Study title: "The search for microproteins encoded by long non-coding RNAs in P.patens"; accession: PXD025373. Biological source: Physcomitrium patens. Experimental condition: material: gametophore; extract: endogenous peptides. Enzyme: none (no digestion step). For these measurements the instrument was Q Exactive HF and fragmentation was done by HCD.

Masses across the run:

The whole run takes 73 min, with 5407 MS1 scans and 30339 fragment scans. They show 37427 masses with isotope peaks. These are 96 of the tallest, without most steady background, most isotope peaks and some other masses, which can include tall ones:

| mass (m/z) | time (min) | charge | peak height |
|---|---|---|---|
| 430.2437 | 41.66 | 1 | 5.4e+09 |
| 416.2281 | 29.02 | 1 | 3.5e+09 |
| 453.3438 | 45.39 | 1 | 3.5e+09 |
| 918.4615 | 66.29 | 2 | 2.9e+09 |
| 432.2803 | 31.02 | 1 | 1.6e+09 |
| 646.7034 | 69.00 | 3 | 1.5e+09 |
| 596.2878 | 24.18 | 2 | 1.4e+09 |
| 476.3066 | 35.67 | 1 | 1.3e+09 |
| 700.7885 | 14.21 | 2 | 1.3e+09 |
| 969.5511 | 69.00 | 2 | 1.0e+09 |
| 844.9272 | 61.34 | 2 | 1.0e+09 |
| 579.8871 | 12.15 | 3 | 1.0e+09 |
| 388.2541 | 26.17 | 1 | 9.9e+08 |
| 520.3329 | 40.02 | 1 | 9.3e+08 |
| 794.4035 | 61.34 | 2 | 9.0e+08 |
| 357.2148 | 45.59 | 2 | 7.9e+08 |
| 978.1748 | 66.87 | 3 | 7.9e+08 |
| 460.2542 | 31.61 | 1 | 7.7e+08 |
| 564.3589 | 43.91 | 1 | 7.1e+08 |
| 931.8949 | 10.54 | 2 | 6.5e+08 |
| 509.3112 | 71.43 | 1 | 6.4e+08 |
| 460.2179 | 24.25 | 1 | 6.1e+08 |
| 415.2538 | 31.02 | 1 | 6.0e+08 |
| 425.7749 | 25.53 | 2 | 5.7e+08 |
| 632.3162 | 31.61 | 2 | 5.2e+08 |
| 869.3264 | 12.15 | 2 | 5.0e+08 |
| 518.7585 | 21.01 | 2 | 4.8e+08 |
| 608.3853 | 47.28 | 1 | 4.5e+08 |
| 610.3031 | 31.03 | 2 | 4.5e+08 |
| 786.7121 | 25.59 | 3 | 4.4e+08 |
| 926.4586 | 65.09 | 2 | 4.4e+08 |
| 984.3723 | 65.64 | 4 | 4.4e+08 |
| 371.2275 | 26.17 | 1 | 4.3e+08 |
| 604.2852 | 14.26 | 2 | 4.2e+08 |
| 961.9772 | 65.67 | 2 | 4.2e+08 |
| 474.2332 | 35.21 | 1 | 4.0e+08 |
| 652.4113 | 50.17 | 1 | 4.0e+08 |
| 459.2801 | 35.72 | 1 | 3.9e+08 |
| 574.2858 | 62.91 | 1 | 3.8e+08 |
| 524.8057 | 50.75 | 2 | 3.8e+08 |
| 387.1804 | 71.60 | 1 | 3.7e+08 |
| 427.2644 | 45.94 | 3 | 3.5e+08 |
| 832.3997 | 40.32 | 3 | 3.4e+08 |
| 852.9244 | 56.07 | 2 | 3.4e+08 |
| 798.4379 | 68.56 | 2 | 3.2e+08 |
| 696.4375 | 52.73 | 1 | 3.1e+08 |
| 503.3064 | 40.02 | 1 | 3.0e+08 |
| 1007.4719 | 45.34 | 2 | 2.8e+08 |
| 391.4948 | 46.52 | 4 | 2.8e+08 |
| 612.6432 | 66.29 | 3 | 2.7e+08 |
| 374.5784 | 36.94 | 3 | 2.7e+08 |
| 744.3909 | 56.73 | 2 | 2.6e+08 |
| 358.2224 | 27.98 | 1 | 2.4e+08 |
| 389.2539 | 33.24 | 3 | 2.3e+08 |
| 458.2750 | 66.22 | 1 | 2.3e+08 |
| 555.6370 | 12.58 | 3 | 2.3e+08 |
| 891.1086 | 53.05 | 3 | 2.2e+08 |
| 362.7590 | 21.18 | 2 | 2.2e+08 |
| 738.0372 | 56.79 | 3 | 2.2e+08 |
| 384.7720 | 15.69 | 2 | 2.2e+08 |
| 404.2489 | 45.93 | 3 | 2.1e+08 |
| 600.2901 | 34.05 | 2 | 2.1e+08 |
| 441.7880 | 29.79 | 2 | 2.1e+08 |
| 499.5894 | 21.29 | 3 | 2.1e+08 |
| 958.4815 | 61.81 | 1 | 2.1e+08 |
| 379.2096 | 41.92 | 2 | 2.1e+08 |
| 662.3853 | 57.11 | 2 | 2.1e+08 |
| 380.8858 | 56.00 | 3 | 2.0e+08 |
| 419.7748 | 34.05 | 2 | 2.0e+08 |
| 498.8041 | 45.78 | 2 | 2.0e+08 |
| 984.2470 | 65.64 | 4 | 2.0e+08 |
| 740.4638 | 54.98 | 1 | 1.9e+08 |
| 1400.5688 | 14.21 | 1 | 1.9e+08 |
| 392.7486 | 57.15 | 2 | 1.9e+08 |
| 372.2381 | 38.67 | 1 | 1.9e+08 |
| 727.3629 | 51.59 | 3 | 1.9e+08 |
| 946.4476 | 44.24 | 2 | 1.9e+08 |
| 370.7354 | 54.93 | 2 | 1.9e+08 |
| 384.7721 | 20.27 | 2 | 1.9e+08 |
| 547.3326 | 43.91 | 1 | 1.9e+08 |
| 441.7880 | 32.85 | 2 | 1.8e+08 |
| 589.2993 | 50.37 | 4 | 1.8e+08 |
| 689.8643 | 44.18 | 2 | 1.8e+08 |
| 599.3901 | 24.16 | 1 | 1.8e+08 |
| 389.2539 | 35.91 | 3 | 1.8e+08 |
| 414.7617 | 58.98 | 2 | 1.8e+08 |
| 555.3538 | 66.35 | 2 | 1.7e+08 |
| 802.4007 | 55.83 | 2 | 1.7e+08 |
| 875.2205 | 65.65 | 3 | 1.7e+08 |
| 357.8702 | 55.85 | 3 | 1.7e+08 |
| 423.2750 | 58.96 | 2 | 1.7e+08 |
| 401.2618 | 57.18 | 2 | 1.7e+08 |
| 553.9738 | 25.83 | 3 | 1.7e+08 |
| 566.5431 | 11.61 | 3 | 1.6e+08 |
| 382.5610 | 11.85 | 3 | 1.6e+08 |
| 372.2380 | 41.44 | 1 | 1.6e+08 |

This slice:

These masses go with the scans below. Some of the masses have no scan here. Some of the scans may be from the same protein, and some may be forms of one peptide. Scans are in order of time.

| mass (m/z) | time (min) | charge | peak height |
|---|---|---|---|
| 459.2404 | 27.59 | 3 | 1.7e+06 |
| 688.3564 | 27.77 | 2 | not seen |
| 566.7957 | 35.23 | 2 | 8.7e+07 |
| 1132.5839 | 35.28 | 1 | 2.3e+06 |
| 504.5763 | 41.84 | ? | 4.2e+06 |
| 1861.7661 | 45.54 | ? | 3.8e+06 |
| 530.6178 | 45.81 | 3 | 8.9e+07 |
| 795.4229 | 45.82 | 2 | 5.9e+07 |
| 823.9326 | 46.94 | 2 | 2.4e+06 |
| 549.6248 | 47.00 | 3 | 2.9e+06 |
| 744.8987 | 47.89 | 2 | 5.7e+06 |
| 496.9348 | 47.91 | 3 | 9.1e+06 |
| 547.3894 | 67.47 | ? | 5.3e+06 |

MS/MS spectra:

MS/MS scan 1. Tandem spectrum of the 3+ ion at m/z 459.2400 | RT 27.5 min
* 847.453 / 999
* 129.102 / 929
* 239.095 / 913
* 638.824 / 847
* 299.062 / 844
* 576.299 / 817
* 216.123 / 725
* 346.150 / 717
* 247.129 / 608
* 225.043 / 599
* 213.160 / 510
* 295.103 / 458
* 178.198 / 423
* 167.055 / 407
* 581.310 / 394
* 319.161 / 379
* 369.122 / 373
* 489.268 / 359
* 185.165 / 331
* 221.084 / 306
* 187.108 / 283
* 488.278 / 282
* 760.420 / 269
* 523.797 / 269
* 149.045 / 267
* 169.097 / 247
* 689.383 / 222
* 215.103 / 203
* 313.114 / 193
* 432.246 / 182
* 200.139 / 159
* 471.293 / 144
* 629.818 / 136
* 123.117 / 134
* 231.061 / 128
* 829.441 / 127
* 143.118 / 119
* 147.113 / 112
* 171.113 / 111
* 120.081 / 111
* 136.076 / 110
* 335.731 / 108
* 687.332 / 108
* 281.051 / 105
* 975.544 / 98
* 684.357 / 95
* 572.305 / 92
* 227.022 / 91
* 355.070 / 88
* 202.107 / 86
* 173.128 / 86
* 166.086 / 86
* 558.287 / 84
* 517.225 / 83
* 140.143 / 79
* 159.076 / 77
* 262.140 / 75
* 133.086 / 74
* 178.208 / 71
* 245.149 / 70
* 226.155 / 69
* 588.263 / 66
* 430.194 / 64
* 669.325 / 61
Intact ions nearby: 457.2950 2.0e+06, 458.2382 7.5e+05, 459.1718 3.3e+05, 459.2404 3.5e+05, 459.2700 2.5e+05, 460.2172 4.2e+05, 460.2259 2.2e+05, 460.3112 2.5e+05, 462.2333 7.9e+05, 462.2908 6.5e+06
Peak labels:
147.11,y1 +K
262.14,y2 +D
319.16,y3 +G
432.25,y4 +L
489.27,y5 +G
576.30,y6 +S
689.38,y7 +L
760.42,y8 +A
847.45,y9 +S
975.54,y10 +K
488.28,y10^2+
523.80,y11^2+ +A
581.31,y12^2+ +D
638.82,y13^2+ +D
215.10,b2 +VD
687.33,b7
129.10,y1-H2O
558.29,y6-H2O
829.44,y9-H2O
572.31,y12-H2O^2+
629.82,y13-H2O^2+
669.33,b7-H2O
187.11,a2
430.19,DDAK internal
Call: VDDAKSALSGLGDK
Confidence: 99%

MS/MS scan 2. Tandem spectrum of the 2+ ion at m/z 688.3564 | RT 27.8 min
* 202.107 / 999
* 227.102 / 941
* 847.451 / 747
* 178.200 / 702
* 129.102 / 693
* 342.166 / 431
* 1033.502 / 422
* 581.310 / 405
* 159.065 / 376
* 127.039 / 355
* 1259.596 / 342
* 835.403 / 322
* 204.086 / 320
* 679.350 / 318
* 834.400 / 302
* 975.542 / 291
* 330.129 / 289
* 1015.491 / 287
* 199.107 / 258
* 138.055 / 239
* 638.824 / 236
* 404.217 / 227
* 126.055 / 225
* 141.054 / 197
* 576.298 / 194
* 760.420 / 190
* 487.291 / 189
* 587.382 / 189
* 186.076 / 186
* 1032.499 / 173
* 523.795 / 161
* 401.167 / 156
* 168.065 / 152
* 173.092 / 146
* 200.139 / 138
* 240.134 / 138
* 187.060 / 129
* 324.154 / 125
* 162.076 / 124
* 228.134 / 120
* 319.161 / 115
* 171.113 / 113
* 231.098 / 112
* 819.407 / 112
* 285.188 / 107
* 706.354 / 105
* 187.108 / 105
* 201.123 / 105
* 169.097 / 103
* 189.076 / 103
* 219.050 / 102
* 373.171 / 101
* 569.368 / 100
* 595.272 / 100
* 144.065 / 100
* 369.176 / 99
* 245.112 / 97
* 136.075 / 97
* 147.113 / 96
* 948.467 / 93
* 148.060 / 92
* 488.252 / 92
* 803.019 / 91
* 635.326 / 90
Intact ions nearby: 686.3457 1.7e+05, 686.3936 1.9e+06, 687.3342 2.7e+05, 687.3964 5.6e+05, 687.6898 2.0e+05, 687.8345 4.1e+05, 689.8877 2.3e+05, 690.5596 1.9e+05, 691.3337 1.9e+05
The same neutral mass as scan 1, at another charge and at about the same time. Recurring here: that scan's y3, y6, y8, y9, y10, y11^2+, y12^2+ and y13^2+.
Peak labels:
147.11,y1 +K
319.16,y3 +GD
576.30,y6 +SGL
760.42,y8 +AL
847.45,y9 +S
975.54,y10 +K
523.80,y11^2+ +A
581.31,y12^2+ +D
638.82,y13^2+ +D
330.13,b3 +VDD
401.17,b4 +A
129.10,y1-H2O
245.11,y2-NH3
187.11,a2
373.17,a4
679.35,precursor-H2O^2+
228.13,GLG internal
Call: VDDAKSALSGLGDK
Confidence: 99%

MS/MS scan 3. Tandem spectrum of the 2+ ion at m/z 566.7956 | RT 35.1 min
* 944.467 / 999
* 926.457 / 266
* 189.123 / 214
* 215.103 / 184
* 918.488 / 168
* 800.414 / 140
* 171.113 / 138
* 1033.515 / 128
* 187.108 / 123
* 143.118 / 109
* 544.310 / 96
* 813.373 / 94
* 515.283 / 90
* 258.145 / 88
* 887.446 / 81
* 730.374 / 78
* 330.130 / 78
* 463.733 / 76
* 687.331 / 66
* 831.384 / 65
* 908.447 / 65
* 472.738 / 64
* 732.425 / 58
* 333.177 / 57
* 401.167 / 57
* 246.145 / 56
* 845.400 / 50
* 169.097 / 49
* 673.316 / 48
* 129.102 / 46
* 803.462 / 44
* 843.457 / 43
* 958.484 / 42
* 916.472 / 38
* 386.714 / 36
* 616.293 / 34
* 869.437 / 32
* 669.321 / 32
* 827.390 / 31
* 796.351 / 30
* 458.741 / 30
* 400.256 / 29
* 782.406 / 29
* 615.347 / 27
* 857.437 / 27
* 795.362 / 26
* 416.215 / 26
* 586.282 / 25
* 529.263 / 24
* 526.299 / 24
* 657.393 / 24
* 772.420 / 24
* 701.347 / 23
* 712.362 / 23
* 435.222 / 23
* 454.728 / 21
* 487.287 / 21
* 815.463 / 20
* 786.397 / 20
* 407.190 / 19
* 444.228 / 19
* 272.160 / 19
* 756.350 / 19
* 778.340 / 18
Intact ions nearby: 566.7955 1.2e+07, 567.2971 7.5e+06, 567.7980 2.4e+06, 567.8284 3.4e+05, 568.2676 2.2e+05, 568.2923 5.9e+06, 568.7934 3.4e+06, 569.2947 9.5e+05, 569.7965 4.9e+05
Against scan 1, this peptide measures about 243.12 Da lighter. The peaks in common include scan 1's b2 and b7. Shifted by that mass: that scan's y4 to 189.12 (y2 here), y5 to 246.15 (y3 here), y6 to 333.18 (y4 here), y10 to 732.43 (y8 here).
Peak labels:
189.12,y2 +LG
246.15,y3 +G
333.18,y4 +S
732.43,y8
803.46,y9 +A
918.49,y10 +D
1033.52,y11 +D
215.10,b2 +VD
330.13,b3 +D
401.17,b4 +A
529.26,b5 +K
616.29,b6 +S
687.33,b7 +A
800.41,b8 +L
887.45,b9 +S
444.23,b9^2+
944.47,b10 +G
472.74,b10^2+
171.11,y2-H2O
669.32,b7-H2O
782.41,b8-H2O
869.44,b9-H2O
435.22,b9-H2O^2+
926.46,b10-H2O
463.73,b10-H2O^2+
187.11,a2
772.42,a8
916.47,a10
258.15,LSG internal
272.16,SAL internal
400.26,KSAL internal
Call: VDDAKSALSGLG
Confidence: 99%

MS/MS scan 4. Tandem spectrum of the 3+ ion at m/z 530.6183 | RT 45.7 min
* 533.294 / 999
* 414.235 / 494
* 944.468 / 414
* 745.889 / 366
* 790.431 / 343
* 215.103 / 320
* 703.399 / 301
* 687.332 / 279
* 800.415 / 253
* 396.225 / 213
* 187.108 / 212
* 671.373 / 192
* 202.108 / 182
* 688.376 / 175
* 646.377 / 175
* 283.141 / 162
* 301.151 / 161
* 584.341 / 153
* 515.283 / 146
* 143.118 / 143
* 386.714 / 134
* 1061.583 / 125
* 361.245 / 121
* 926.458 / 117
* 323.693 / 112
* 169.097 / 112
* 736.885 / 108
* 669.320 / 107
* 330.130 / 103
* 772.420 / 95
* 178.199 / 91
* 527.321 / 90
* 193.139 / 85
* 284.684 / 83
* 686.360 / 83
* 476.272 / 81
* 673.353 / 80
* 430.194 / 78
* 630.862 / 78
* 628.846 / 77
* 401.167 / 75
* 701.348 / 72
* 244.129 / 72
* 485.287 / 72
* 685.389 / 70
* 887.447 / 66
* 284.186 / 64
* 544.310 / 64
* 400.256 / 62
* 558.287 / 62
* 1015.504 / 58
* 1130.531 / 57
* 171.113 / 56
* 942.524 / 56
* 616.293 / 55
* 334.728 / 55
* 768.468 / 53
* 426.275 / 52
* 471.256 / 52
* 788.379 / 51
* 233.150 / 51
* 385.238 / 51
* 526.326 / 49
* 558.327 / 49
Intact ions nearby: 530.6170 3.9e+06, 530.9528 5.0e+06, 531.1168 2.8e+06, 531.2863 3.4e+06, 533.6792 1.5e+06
Relative to scan 2, the neutral mass is about 214.13 Da heavier. The peaks in common include scan 2's b3 and b4. Shifted by that mass, divided by the ion's charge: scan 2's y1 to 361.25 (y3 here), y3 to 533.29 (y5 here), y6 to 790.43 (y8 here), y9 to 1061.58 (y11 here), y11^2+ to 630.86 (y13^2+ here).
Peak labels:
233.15,y2 +LT
361.25,y3 +K
476.27,y4 +D
533.29,y5 +G
646.38,y6 +L
323.69,y6^2+
703.40,y7 +G
790.43,y8 +S
1061.58,y11 +SAL
630.86,y13^2+ +AK
688.38,y14^2+ +D
745.89,y15^2+ +D
215.10,b2 +VD
330.13,b3 +D
401.17,b4 +A
616.29,b6 +KS
687.33,b7 +A
800.42,b8 +L
887.45,b9 +S
944.47,b10 +G
515.28,y5-H2O
685.39,y7-H2O
772.42,y8-H2O
386.71,y8-H2O^2+
736.89,y15-H2O^2+
669.32,b7-H2O
926.46,b10-H2O
187.11,a2
143.12,GL-CO internal
171.11,GL internal
244.13,DK internal
301.15,GDK internal
400.26,KSAL internal
414.24,LGDK internal
430.19,DDAK internal
Call: VDDAKSALSGLGDKLT
Confidence: 99%

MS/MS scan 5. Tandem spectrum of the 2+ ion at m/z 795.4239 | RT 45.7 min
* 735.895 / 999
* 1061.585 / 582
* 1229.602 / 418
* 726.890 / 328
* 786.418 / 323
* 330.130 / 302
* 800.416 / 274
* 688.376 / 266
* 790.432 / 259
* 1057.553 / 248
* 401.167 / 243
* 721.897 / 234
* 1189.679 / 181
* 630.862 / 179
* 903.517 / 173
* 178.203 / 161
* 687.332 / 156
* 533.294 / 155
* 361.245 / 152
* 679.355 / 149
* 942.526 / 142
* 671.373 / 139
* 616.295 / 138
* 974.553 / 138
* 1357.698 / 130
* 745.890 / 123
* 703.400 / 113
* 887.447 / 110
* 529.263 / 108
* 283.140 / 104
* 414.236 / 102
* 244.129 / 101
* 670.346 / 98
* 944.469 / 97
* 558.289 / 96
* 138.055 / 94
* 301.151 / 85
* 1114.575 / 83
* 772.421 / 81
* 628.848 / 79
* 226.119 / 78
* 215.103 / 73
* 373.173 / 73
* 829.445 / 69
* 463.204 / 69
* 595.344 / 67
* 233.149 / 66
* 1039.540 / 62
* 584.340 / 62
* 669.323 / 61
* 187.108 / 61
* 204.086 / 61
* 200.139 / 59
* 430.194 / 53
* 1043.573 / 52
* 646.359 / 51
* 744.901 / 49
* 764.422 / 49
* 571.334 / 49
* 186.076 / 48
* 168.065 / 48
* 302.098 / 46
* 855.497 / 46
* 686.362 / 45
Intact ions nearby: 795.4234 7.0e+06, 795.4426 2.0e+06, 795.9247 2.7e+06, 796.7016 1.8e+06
The same neutral mass as scan 4, in a different charge state and at about the same time. Recurring here: scan 4's y3, y5, y7, y8, y11, y13^2+, y14^2+ and y15^2+.
Peak labels:
233.15,y2 +LT
361.25,y3 +K
533.29,y5 +GD
703.40,y7 +GL
790.43,y8 +S
903.52,y9 +L
974.55,y10 +A
1061.59,y11 +S
1189.68,y12 +K
595.34,y12^2+
630.86,y13^2+ +A
688.38,y14^2+ +D
745.89,y15^2+ +D
215.10,b2 +VD
330.13,b3 +D
401.17,b4 +A
529.26,b5 +K
616.30,b6 +S
687.33,b7 +A
800.42,b8 +L
887.45,b9 +S
944.47,b10 +G
1057.55,b11 +L
1114.58,b12 +G
1229.60,b13 +D
1357.70,b14 +K
679.36,b14^2+
735.90,b15^2+ +L
772.42,y8-H2O
1043.57,y11-H2O
669.32,b7-H2O
1039.54,b11-H2O
670.35,b14-H2O^2+
726.89,b15-H2O^2+
187.11,a2
373.17,a4
786.42,precursor-H2O^2+
200.14,AK internal
244.13,DK internal
301.15,GDK internal
302.10,DDA internal
414.24,LGDK internal
430.19,DDAK internal
Call: VDDAKSALSGLGDKLT
Confidence: 99%

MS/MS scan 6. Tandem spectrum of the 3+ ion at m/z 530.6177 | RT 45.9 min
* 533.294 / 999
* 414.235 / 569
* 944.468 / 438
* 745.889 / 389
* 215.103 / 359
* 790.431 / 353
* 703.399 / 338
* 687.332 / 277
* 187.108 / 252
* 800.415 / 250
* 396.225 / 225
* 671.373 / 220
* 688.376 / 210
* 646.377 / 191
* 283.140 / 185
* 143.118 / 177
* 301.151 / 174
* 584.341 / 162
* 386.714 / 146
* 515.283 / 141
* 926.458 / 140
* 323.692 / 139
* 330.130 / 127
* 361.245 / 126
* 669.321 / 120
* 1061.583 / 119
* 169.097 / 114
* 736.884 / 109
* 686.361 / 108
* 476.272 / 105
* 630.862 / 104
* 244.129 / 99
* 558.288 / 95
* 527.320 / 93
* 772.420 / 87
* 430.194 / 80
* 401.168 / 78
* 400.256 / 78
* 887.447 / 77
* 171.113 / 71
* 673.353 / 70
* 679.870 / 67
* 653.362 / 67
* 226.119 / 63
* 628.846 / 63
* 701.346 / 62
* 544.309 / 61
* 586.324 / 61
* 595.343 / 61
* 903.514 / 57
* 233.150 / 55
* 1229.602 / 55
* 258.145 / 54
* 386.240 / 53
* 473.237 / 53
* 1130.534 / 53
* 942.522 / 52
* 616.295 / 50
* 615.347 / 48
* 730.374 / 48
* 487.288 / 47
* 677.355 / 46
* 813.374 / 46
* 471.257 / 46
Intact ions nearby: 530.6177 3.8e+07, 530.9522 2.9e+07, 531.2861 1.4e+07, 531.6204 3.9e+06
Same precursor as scan 4 and at about the same time. The peaks in common include scan 4's y6, y6^2+, y7, y8, y11, y13^2+, y14^2+ and y15^2+.
Peak labels:
233.15,y2 +LT
361.25,y3 +K
476.27,y4 +D
533.29,y5 +G
646.38,y6 +L
323.69,y6^2+
703.40,y7 +G
790.43,y8 +S
903.51,y9 +L
1061.58,y11 +SA
595.34,y12^2+ +K
630.86,y13^2+ +A
688.38,y14^2+ +D
745.89,y15^2+ +D
215.10,b2 +VD
330.13,b3 +D
401.17,b4 +A
616.30,b6 +KS
687.33,b7 +A
800.42,b8 +L
887.45,b9 +S
944.47,b10 +G
1229.60,b13 +LGD
515.28,y5-H2O
258.15,y5-H2O^2+
772.42,y8-H2O
386.71,y8-H2O^2+
736.88,y15-H2O^2+
669.32,b7-H2O
926.46,b10-H2O
187.11,a2
143.12,GL-CO internal
171.11,GL internal
244.13,DK internal
301.15,GDK internal
400.26,KSAL internal
414.24,LGDK internal
430.19,DDAK internal
Call: VDDAKSALSGLGDKLT
Confidence: 99%

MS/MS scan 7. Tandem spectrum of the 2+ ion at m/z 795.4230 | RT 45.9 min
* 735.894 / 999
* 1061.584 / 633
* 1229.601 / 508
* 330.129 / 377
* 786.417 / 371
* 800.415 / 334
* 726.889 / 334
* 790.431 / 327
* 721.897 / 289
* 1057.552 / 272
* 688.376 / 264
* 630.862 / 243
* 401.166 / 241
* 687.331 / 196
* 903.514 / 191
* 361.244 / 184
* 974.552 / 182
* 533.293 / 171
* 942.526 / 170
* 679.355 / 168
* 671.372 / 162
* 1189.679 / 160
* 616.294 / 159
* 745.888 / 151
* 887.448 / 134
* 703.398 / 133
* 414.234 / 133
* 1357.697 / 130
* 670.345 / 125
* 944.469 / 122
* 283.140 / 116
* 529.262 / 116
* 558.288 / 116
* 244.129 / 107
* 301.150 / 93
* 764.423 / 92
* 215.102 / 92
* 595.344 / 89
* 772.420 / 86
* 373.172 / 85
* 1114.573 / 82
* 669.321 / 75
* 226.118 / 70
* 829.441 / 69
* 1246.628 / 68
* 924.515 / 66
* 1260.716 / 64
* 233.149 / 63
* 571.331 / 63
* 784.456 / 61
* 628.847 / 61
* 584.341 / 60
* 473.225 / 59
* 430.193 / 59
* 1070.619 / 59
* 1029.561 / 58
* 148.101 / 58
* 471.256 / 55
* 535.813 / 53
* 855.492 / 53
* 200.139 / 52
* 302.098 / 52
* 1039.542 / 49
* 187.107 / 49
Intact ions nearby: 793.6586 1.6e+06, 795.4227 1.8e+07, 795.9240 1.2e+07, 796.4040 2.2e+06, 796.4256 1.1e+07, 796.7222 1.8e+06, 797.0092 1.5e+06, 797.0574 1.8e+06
The same neutral mass as scan 6, at another charge and at about the same time. Recurring here: that scan's y7, y8, y9, y11, y12^2+, y13^2+, y14^2+ and y15^2+.
Peak labels:
233.15,y2 +LT
361.24,y3 +K
533.29,y5 +GD
703.40,y7 +GL
790.43,y8 +S
903.51,y9 +L
974.55,y10 +A
1061.58,y11 +S
1189.68,y12 +K
595.34,y12^2+
1260.72,y13 +A
630.86,y13^2+
688.38,y14^2+ +D
745.89,y15^2+ +D
215.10,b2 +VD
330.13,b3 +D
401.17,b4 +A
529.26,b5 +K
616.29,b6 +S
687.33,b7 +A
800.42,b8 +L
887.45,b9 +S
944.47,b10 +G
1057.55,b11 +L
1114.57,b12 +G
1229.60,b13 +D
1357.70,b14 +K
679.36,b14^2+
735.89,b15^2+ +L
772.42,y8-H2O
669.32,b7-H2O
1039.54,b11-H2O
670.35,b14-H2O^2+
726.89,b15-H2O^2+
187.11,a2
373.17,a4
1029.56,a11
786.42,precursor-H2O^2+
200.14,AK internal
244.13,DK internal
301.15,GDK internal
302.10,DDA internal
414.23,LGDK internal
430.19,DDAK internal
Call: VDDAKSALSGLGDKLT
Confidence: 99%

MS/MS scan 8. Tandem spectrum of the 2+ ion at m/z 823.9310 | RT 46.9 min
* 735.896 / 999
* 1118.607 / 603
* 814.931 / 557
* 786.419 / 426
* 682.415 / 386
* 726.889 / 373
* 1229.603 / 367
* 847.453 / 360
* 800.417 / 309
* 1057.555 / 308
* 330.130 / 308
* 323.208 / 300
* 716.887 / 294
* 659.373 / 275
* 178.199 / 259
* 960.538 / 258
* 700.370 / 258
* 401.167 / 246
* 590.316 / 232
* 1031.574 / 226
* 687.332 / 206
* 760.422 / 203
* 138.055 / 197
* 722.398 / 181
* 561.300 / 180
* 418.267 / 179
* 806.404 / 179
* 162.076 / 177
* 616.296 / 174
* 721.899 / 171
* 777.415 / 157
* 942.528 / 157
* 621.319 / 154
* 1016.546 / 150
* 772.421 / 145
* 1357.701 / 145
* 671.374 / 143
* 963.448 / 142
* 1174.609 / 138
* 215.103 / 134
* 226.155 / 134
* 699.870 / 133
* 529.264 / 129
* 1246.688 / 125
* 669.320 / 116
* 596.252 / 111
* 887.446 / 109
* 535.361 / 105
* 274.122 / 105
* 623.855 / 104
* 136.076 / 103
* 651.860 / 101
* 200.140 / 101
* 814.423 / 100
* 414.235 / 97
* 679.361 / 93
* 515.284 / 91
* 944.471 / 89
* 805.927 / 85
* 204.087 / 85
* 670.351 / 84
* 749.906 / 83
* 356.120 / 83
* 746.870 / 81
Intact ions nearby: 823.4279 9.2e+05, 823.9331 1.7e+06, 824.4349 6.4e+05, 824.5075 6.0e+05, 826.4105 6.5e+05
Relative to scan 5, this peptide measures about 57.01 Da heavier. The peaks in common include scan 5's b7, b8, b9, b10, b11, b13, b14 and b15^2+. Shifted by that mass: that scan's y3 to 418.27 (y4 here), y5 to 590.32 (y6 here), y7 to 760.42 (y8 here), y8 to 847.45 (y9 here), y9 to 960.54 (y10 here).
Peak labels:
418.27,y4
590.32,y6 +GD
760.42,y8 +GL
847.45,y9 +S
960.54,y10 +L
1031.57,y11 +A
1118.61,y12 +S
623.86,y13^2+ +K
659.37,y14^2+ +A
716.89,y15^2+ +D
215.10,b2 +VD
330.13,b3 +D
401.17,b4 +A
529.26,b5 +K
616.30,b6 +S
687.33,b7 +A
800.42,b8 +L
887.45,b9 +S
944.47,b10 +G
1057.56,b11 +L
1229.60,b13 +GD
1357.70,b14 +K
735.90,b15^2+ +L
786.42,b16^2+ +T
515.28,y5-H2O
942.53,y10-H2O
669.32,b7-H2O
670.35,b14-H2O^2+
726.89,b15-H2O^2+
777.42,b16-H2O^2+
772.42,a8
814.93,precursor-H2O^2+
200.14,AK internal
414.24,LGDK internal
Call: VDDAKSALSGLGDKLTG
Confidence: 99%

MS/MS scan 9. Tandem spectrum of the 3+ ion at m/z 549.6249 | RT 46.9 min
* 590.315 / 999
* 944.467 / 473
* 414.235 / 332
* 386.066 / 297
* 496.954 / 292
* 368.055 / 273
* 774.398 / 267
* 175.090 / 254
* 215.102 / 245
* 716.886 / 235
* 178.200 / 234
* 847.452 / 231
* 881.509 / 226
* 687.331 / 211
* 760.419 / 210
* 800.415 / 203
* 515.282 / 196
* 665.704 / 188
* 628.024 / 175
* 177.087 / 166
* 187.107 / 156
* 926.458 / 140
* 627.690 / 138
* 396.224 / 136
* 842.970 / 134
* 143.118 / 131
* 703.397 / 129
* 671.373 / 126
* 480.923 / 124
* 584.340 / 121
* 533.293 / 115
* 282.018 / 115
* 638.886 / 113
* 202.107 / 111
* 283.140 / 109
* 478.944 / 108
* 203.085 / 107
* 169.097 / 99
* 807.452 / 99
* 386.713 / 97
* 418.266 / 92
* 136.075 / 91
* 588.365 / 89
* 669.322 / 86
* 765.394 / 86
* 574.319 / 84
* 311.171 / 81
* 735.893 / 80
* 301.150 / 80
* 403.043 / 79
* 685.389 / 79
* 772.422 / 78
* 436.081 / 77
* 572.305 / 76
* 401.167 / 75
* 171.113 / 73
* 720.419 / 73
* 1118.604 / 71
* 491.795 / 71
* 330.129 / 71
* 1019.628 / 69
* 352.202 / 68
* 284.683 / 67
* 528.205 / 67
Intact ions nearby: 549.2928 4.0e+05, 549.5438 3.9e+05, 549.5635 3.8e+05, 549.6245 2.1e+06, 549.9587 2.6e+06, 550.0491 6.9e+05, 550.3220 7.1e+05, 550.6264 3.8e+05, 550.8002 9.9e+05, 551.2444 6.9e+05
The same neutral mass as scan 8, at another charge and at about the same time. The peaks in common include scan 8's b10, b15^2+, y4, y6, y8, y9, y12 and y15^2+.
Peak labels:
177.09,y2 +TG
418.27,y4 +KL
533.29,y5 +D
590.32,y6 +G
703.40,y7 +L
352.20,y7^2+
760.42,y8 +G
847.45,y9 +S
1118.60,y12 +SAL
716.89,y15^2+ +DAK
774.40,y16^2+ +D
215.10,b2 +VD
330.13,b3 +D
401.17,b4 +A
687.33,b7 +KSA
800.42,b8 +L
944.47,b10 +SG
735.89,b15^2+
515.28,y5-H2O
572.31,y6-H2O
685.39,y7-H2O
765.39,y16-H2O^2+
669.32,b7-H2O
926.46,b10-H2O
187.11,a2
772.42,a8
143.12,GL-CO internal
171.11,GL internal
301.15,GDK internal
414.24,LGDK internal
Call: VDDAKSALSGLGDKLTG
Confidence: 99%

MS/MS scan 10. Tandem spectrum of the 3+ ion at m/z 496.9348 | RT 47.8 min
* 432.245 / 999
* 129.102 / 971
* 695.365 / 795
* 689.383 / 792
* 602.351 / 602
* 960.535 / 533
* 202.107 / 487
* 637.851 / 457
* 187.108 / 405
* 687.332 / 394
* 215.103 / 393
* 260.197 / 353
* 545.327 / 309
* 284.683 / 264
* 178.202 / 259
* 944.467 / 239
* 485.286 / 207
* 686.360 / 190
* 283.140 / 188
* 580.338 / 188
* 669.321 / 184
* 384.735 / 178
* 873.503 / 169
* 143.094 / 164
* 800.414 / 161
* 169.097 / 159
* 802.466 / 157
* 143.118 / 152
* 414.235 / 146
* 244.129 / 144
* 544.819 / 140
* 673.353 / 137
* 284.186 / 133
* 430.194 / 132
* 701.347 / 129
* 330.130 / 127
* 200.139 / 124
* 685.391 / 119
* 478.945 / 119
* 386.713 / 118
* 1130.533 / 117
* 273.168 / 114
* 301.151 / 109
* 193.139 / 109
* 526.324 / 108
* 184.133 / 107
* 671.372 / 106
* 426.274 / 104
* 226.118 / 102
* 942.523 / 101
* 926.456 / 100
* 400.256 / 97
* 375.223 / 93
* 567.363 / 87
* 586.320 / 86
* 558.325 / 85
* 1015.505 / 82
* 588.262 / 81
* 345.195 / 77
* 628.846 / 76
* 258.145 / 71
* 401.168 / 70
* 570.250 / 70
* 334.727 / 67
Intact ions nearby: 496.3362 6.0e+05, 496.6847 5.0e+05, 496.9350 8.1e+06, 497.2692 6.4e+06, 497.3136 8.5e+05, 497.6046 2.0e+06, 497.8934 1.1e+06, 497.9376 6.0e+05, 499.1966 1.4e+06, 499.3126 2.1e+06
Against scan 6, the neutral mass is about 101.05 Da lighter. The peaks in common include that scan's b2, b3, b4, b7, b8 and b10. Moved by the same mass, divided by the ion's charge: that scan's y3 to 260.20 (y2 here), y4 to 375.22 (y3 here), y5 to 432.25 (y4 here), y6 to 545.33 (y5 here), y6^2+ to 273.17 (y5^2+ here).
Peak labels:
260.20,y2 +KL
375.22,y3 +D
432.25,y4 +G
545.33,y5 +L
273.17,y5^2+
602.35,y6 +G
689.38,y7 +S
345.20,y7^2+
802.47,y8 +L
873.50,y9 +A
960.54,y10 +S
544.82,y11^2+ +K
580.34,y12^2+ +A
637.85,y13^2+ +D
695.37,y14^2+ +D
215.10,b2 +VD
330.13,b3 +D
401.17,b4 +A
687.33,b7 +KSA
800.41,b8 +L
944.47,b10 +SG
414.24,y4-H2O
671.37,y7-H2O
942.52,y10-H2O
628.85,y13-H2O^2+
686.36,y14-H2O^2+
669.32,b7-H2O
926.46,b10-H2O
187.11,a2
200.14,AK internal
244.13,DK internal
258.15,LSG internal
301.15,GDK internal
400.26,KSAL internal
430.19,DDAK internal
Call: VDDAKSALSGLGDKL
Confidence: 99%

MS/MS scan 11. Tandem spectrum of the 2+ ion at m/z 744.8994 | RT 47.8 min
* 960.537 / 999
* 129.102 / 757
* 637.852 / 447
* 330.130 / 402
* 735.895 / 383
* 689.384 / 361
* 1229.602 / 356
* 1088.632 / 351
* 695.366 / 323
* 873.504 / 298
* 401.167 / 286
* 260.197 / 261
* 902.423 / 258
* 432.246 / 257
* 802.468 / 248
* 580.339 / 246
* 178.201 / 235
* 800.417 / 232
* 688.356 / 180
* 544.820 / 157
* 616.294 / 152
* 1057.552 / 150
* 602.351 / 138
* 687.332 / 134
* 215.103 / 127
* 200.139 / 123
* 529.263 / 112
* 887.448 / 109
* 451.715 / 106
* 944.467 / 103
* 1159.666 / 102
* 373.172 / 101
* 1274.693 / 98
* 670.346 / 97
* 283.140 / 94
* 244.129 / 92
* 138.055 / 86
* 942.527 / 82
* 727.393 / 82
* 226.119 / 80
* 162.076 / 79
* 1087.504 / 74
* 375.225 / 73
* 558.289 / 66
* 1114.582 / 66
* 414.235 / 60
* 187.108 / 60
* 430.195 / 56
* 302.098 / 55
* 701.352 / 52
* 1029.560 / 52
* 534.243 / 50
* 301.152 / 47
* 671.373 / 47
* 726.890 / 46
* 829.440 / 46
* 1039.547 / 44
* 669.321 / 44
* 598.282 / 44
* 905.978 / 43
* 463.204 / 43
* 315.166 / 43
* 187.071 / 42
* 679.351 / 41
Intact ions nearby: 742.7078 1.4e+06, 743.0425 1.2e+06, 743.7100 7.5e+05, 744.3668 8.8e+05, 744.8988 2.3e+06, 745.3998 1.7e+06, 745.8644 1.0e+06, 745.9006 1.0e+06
The same neutral mass as scan 10, in a different charge state and at about the same time. Recurring here: scan 10's y7, y8, y9, y10, y11^2+, y12^2+, y13^2+ and y14^2+.
Peak labels:
260.20,y2 +KL
375.23,y3 +D
432.25,y4 +G
602.35,y6 +GL
689.38,y7 +S
802.47,y8 +L
873.50,y9 +A
960.54,y10 +S
1088.63,y11 +K
544.82,y11^2+
1159.67,y12 +A
580.34,y12^2+
1274.69,y13 +D
637.85,y13^2+
695.37,y14^2+ +D
215.10,b2 +VD
330.13,b3 +D
401.17,b4 +A
529.26,b5 +K
616.29,b6 +S
687.33,b7 +A
800.42,b8 +L
887.45,b9 +S
944.47,b10 +G
1057.55,b11 +L
1114.58,b12 +G
1229.60,b13 +D
679.35,b14^2+ +K
414.24,y4-H2O
671.37,y7-H2O
942.53,y10-H2O
598.28,b6-H2O
669.32,b7-H2O
1039.55,b11-H2O
670.35,b14-H2O^2+
187.11,a2
373.17,a4
1029.56,a11
735.90,precursor-H2O^2+
187.07,DA internal
200.14,AK internal
244.13,DK internal
301.15,GDK internal
302.10,DDA internal
315.17,DAK internal
430.20,DDAK internal
Call: VDDAKSALSGLGDKL
Confidence: 99%

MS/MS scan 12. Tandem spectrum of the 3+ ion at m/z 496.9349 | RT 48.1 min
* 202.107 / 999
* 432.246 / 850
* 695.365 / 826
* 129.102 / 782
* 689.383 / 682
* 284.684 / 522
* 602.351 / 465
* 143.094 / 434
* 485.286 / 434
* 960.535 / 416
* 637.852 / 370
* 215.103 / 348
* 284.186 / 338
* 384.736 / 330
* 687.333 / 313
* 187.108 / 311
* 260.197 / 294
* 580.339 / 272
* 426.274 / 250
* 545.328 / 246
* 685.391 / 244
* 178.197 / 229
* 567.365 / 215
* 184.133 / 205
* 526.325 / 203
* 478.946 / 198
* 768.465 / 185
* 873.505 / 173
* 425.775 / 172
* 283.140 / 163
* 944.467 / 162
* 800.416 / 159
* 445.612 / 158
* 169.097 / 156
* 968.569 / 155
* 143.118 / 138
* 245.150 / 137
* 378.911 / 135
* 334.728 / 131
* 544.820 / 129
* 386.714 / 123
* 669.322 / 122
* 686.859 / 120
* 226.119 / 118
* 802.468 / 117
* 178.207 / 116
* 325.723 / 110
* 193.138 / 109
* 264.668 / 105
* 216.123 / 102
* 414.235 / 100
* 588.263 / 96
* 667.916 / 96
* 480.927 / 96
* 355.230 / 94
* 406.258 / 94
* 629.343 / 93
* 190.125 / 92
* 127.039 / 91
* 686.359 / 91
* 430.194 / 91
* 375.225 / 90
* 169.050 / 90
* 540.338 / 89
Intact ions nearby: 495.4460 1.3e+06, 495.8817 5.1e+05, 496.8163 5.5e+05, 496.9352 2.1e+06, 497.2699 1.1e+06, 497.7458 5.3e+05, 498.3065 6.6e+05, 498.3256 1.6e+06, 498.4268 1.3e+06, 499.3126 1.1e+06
Same precursor as scan 10 and at about the same time. The peaks in common include that scan's y7, y8, y9, y10, y11^2+, y12^2+, y13^2+ and y14^2+.
Peak labels:
260.20,y2 +KL
375.23,y3 +D
432.25,y4 +G
545.33,y5 +L
602.35,y6 +G
689.38,y7 +S
802.47,y8 +L
873.51,y9 +A
960.54,y10 +S
544.82,y11^2+ +K
580.34,y12^2+ +A
637.85,y13^2+ +D
695.37,y14^2+ +D
215.10,b2 +VD
687.33,b7
800.42,b8 +L
944.47,b10 +SG
414.24,y4-H2O
629.34,y13-NH3^2+
686.36,y14-H2O^2+
686.86,y14-NH3^2+
669.32,b7-H2O
187.11,a2
430.19,DDAK internal
Call: VDDAKSALSGLGDKL
Confidence: 99%

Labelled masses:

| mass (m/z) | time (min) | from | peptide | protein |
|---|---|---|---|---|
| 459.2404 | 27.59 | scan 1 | VDDAKSALSGLGDK | Uncharacterized protein (A0A2K1IX92) |
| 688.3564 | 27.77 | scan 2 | VDDAKSALSGLGDK | Uncharacterized protein (A0A2K1IX92) |
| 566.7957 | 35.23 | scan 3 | VDDAKSALSGLG | Uncharacterized protein (A0A2K1IX92) |
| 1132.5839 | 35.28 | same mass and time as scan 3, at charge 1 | VDDAKSALSGLG | Uncharacterized protein (A0A2K1IX92) |
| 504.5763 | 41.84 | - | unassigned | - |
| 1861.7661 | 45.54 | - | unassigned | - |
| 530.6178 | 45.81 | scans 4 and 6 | VDDAKSALSGLGDKLT | Uncharacterized protein (A0A2K1IX92) |
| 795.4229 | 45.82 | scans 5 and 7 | VDDAKSALSGLGDKLT | Uncharacterized protein (A0A2K1IX92) |
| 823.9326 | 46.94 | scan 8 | VDDAKSALSGLGDKLTG | Uncharacterized protein (A0A2K1IX92) |
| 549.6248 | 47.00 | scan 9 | VDDAKSALSGLGDKLTG | Uncharacterized protein (A0A2K1IX92) |
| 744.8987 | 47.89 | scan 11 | VDDAKSALSGLGDKL | Uncharacterized protein (A0A2K1IX92) |
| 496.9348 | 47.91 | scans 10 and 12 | VDDAKSALSGLGDKL | Uncharacterized protein (A0A2K1IX92) |
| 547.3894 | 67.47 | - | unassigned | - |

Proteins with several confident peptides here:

- Scans 1, 2, 3, 4, 5, 6, 7, 8, 9, 10, 11 and 12: 5 peptides of Uncharacterized protein (LOC112272658, A0A2K1IX92). These scans cover residues 217-233 of its 278 residues.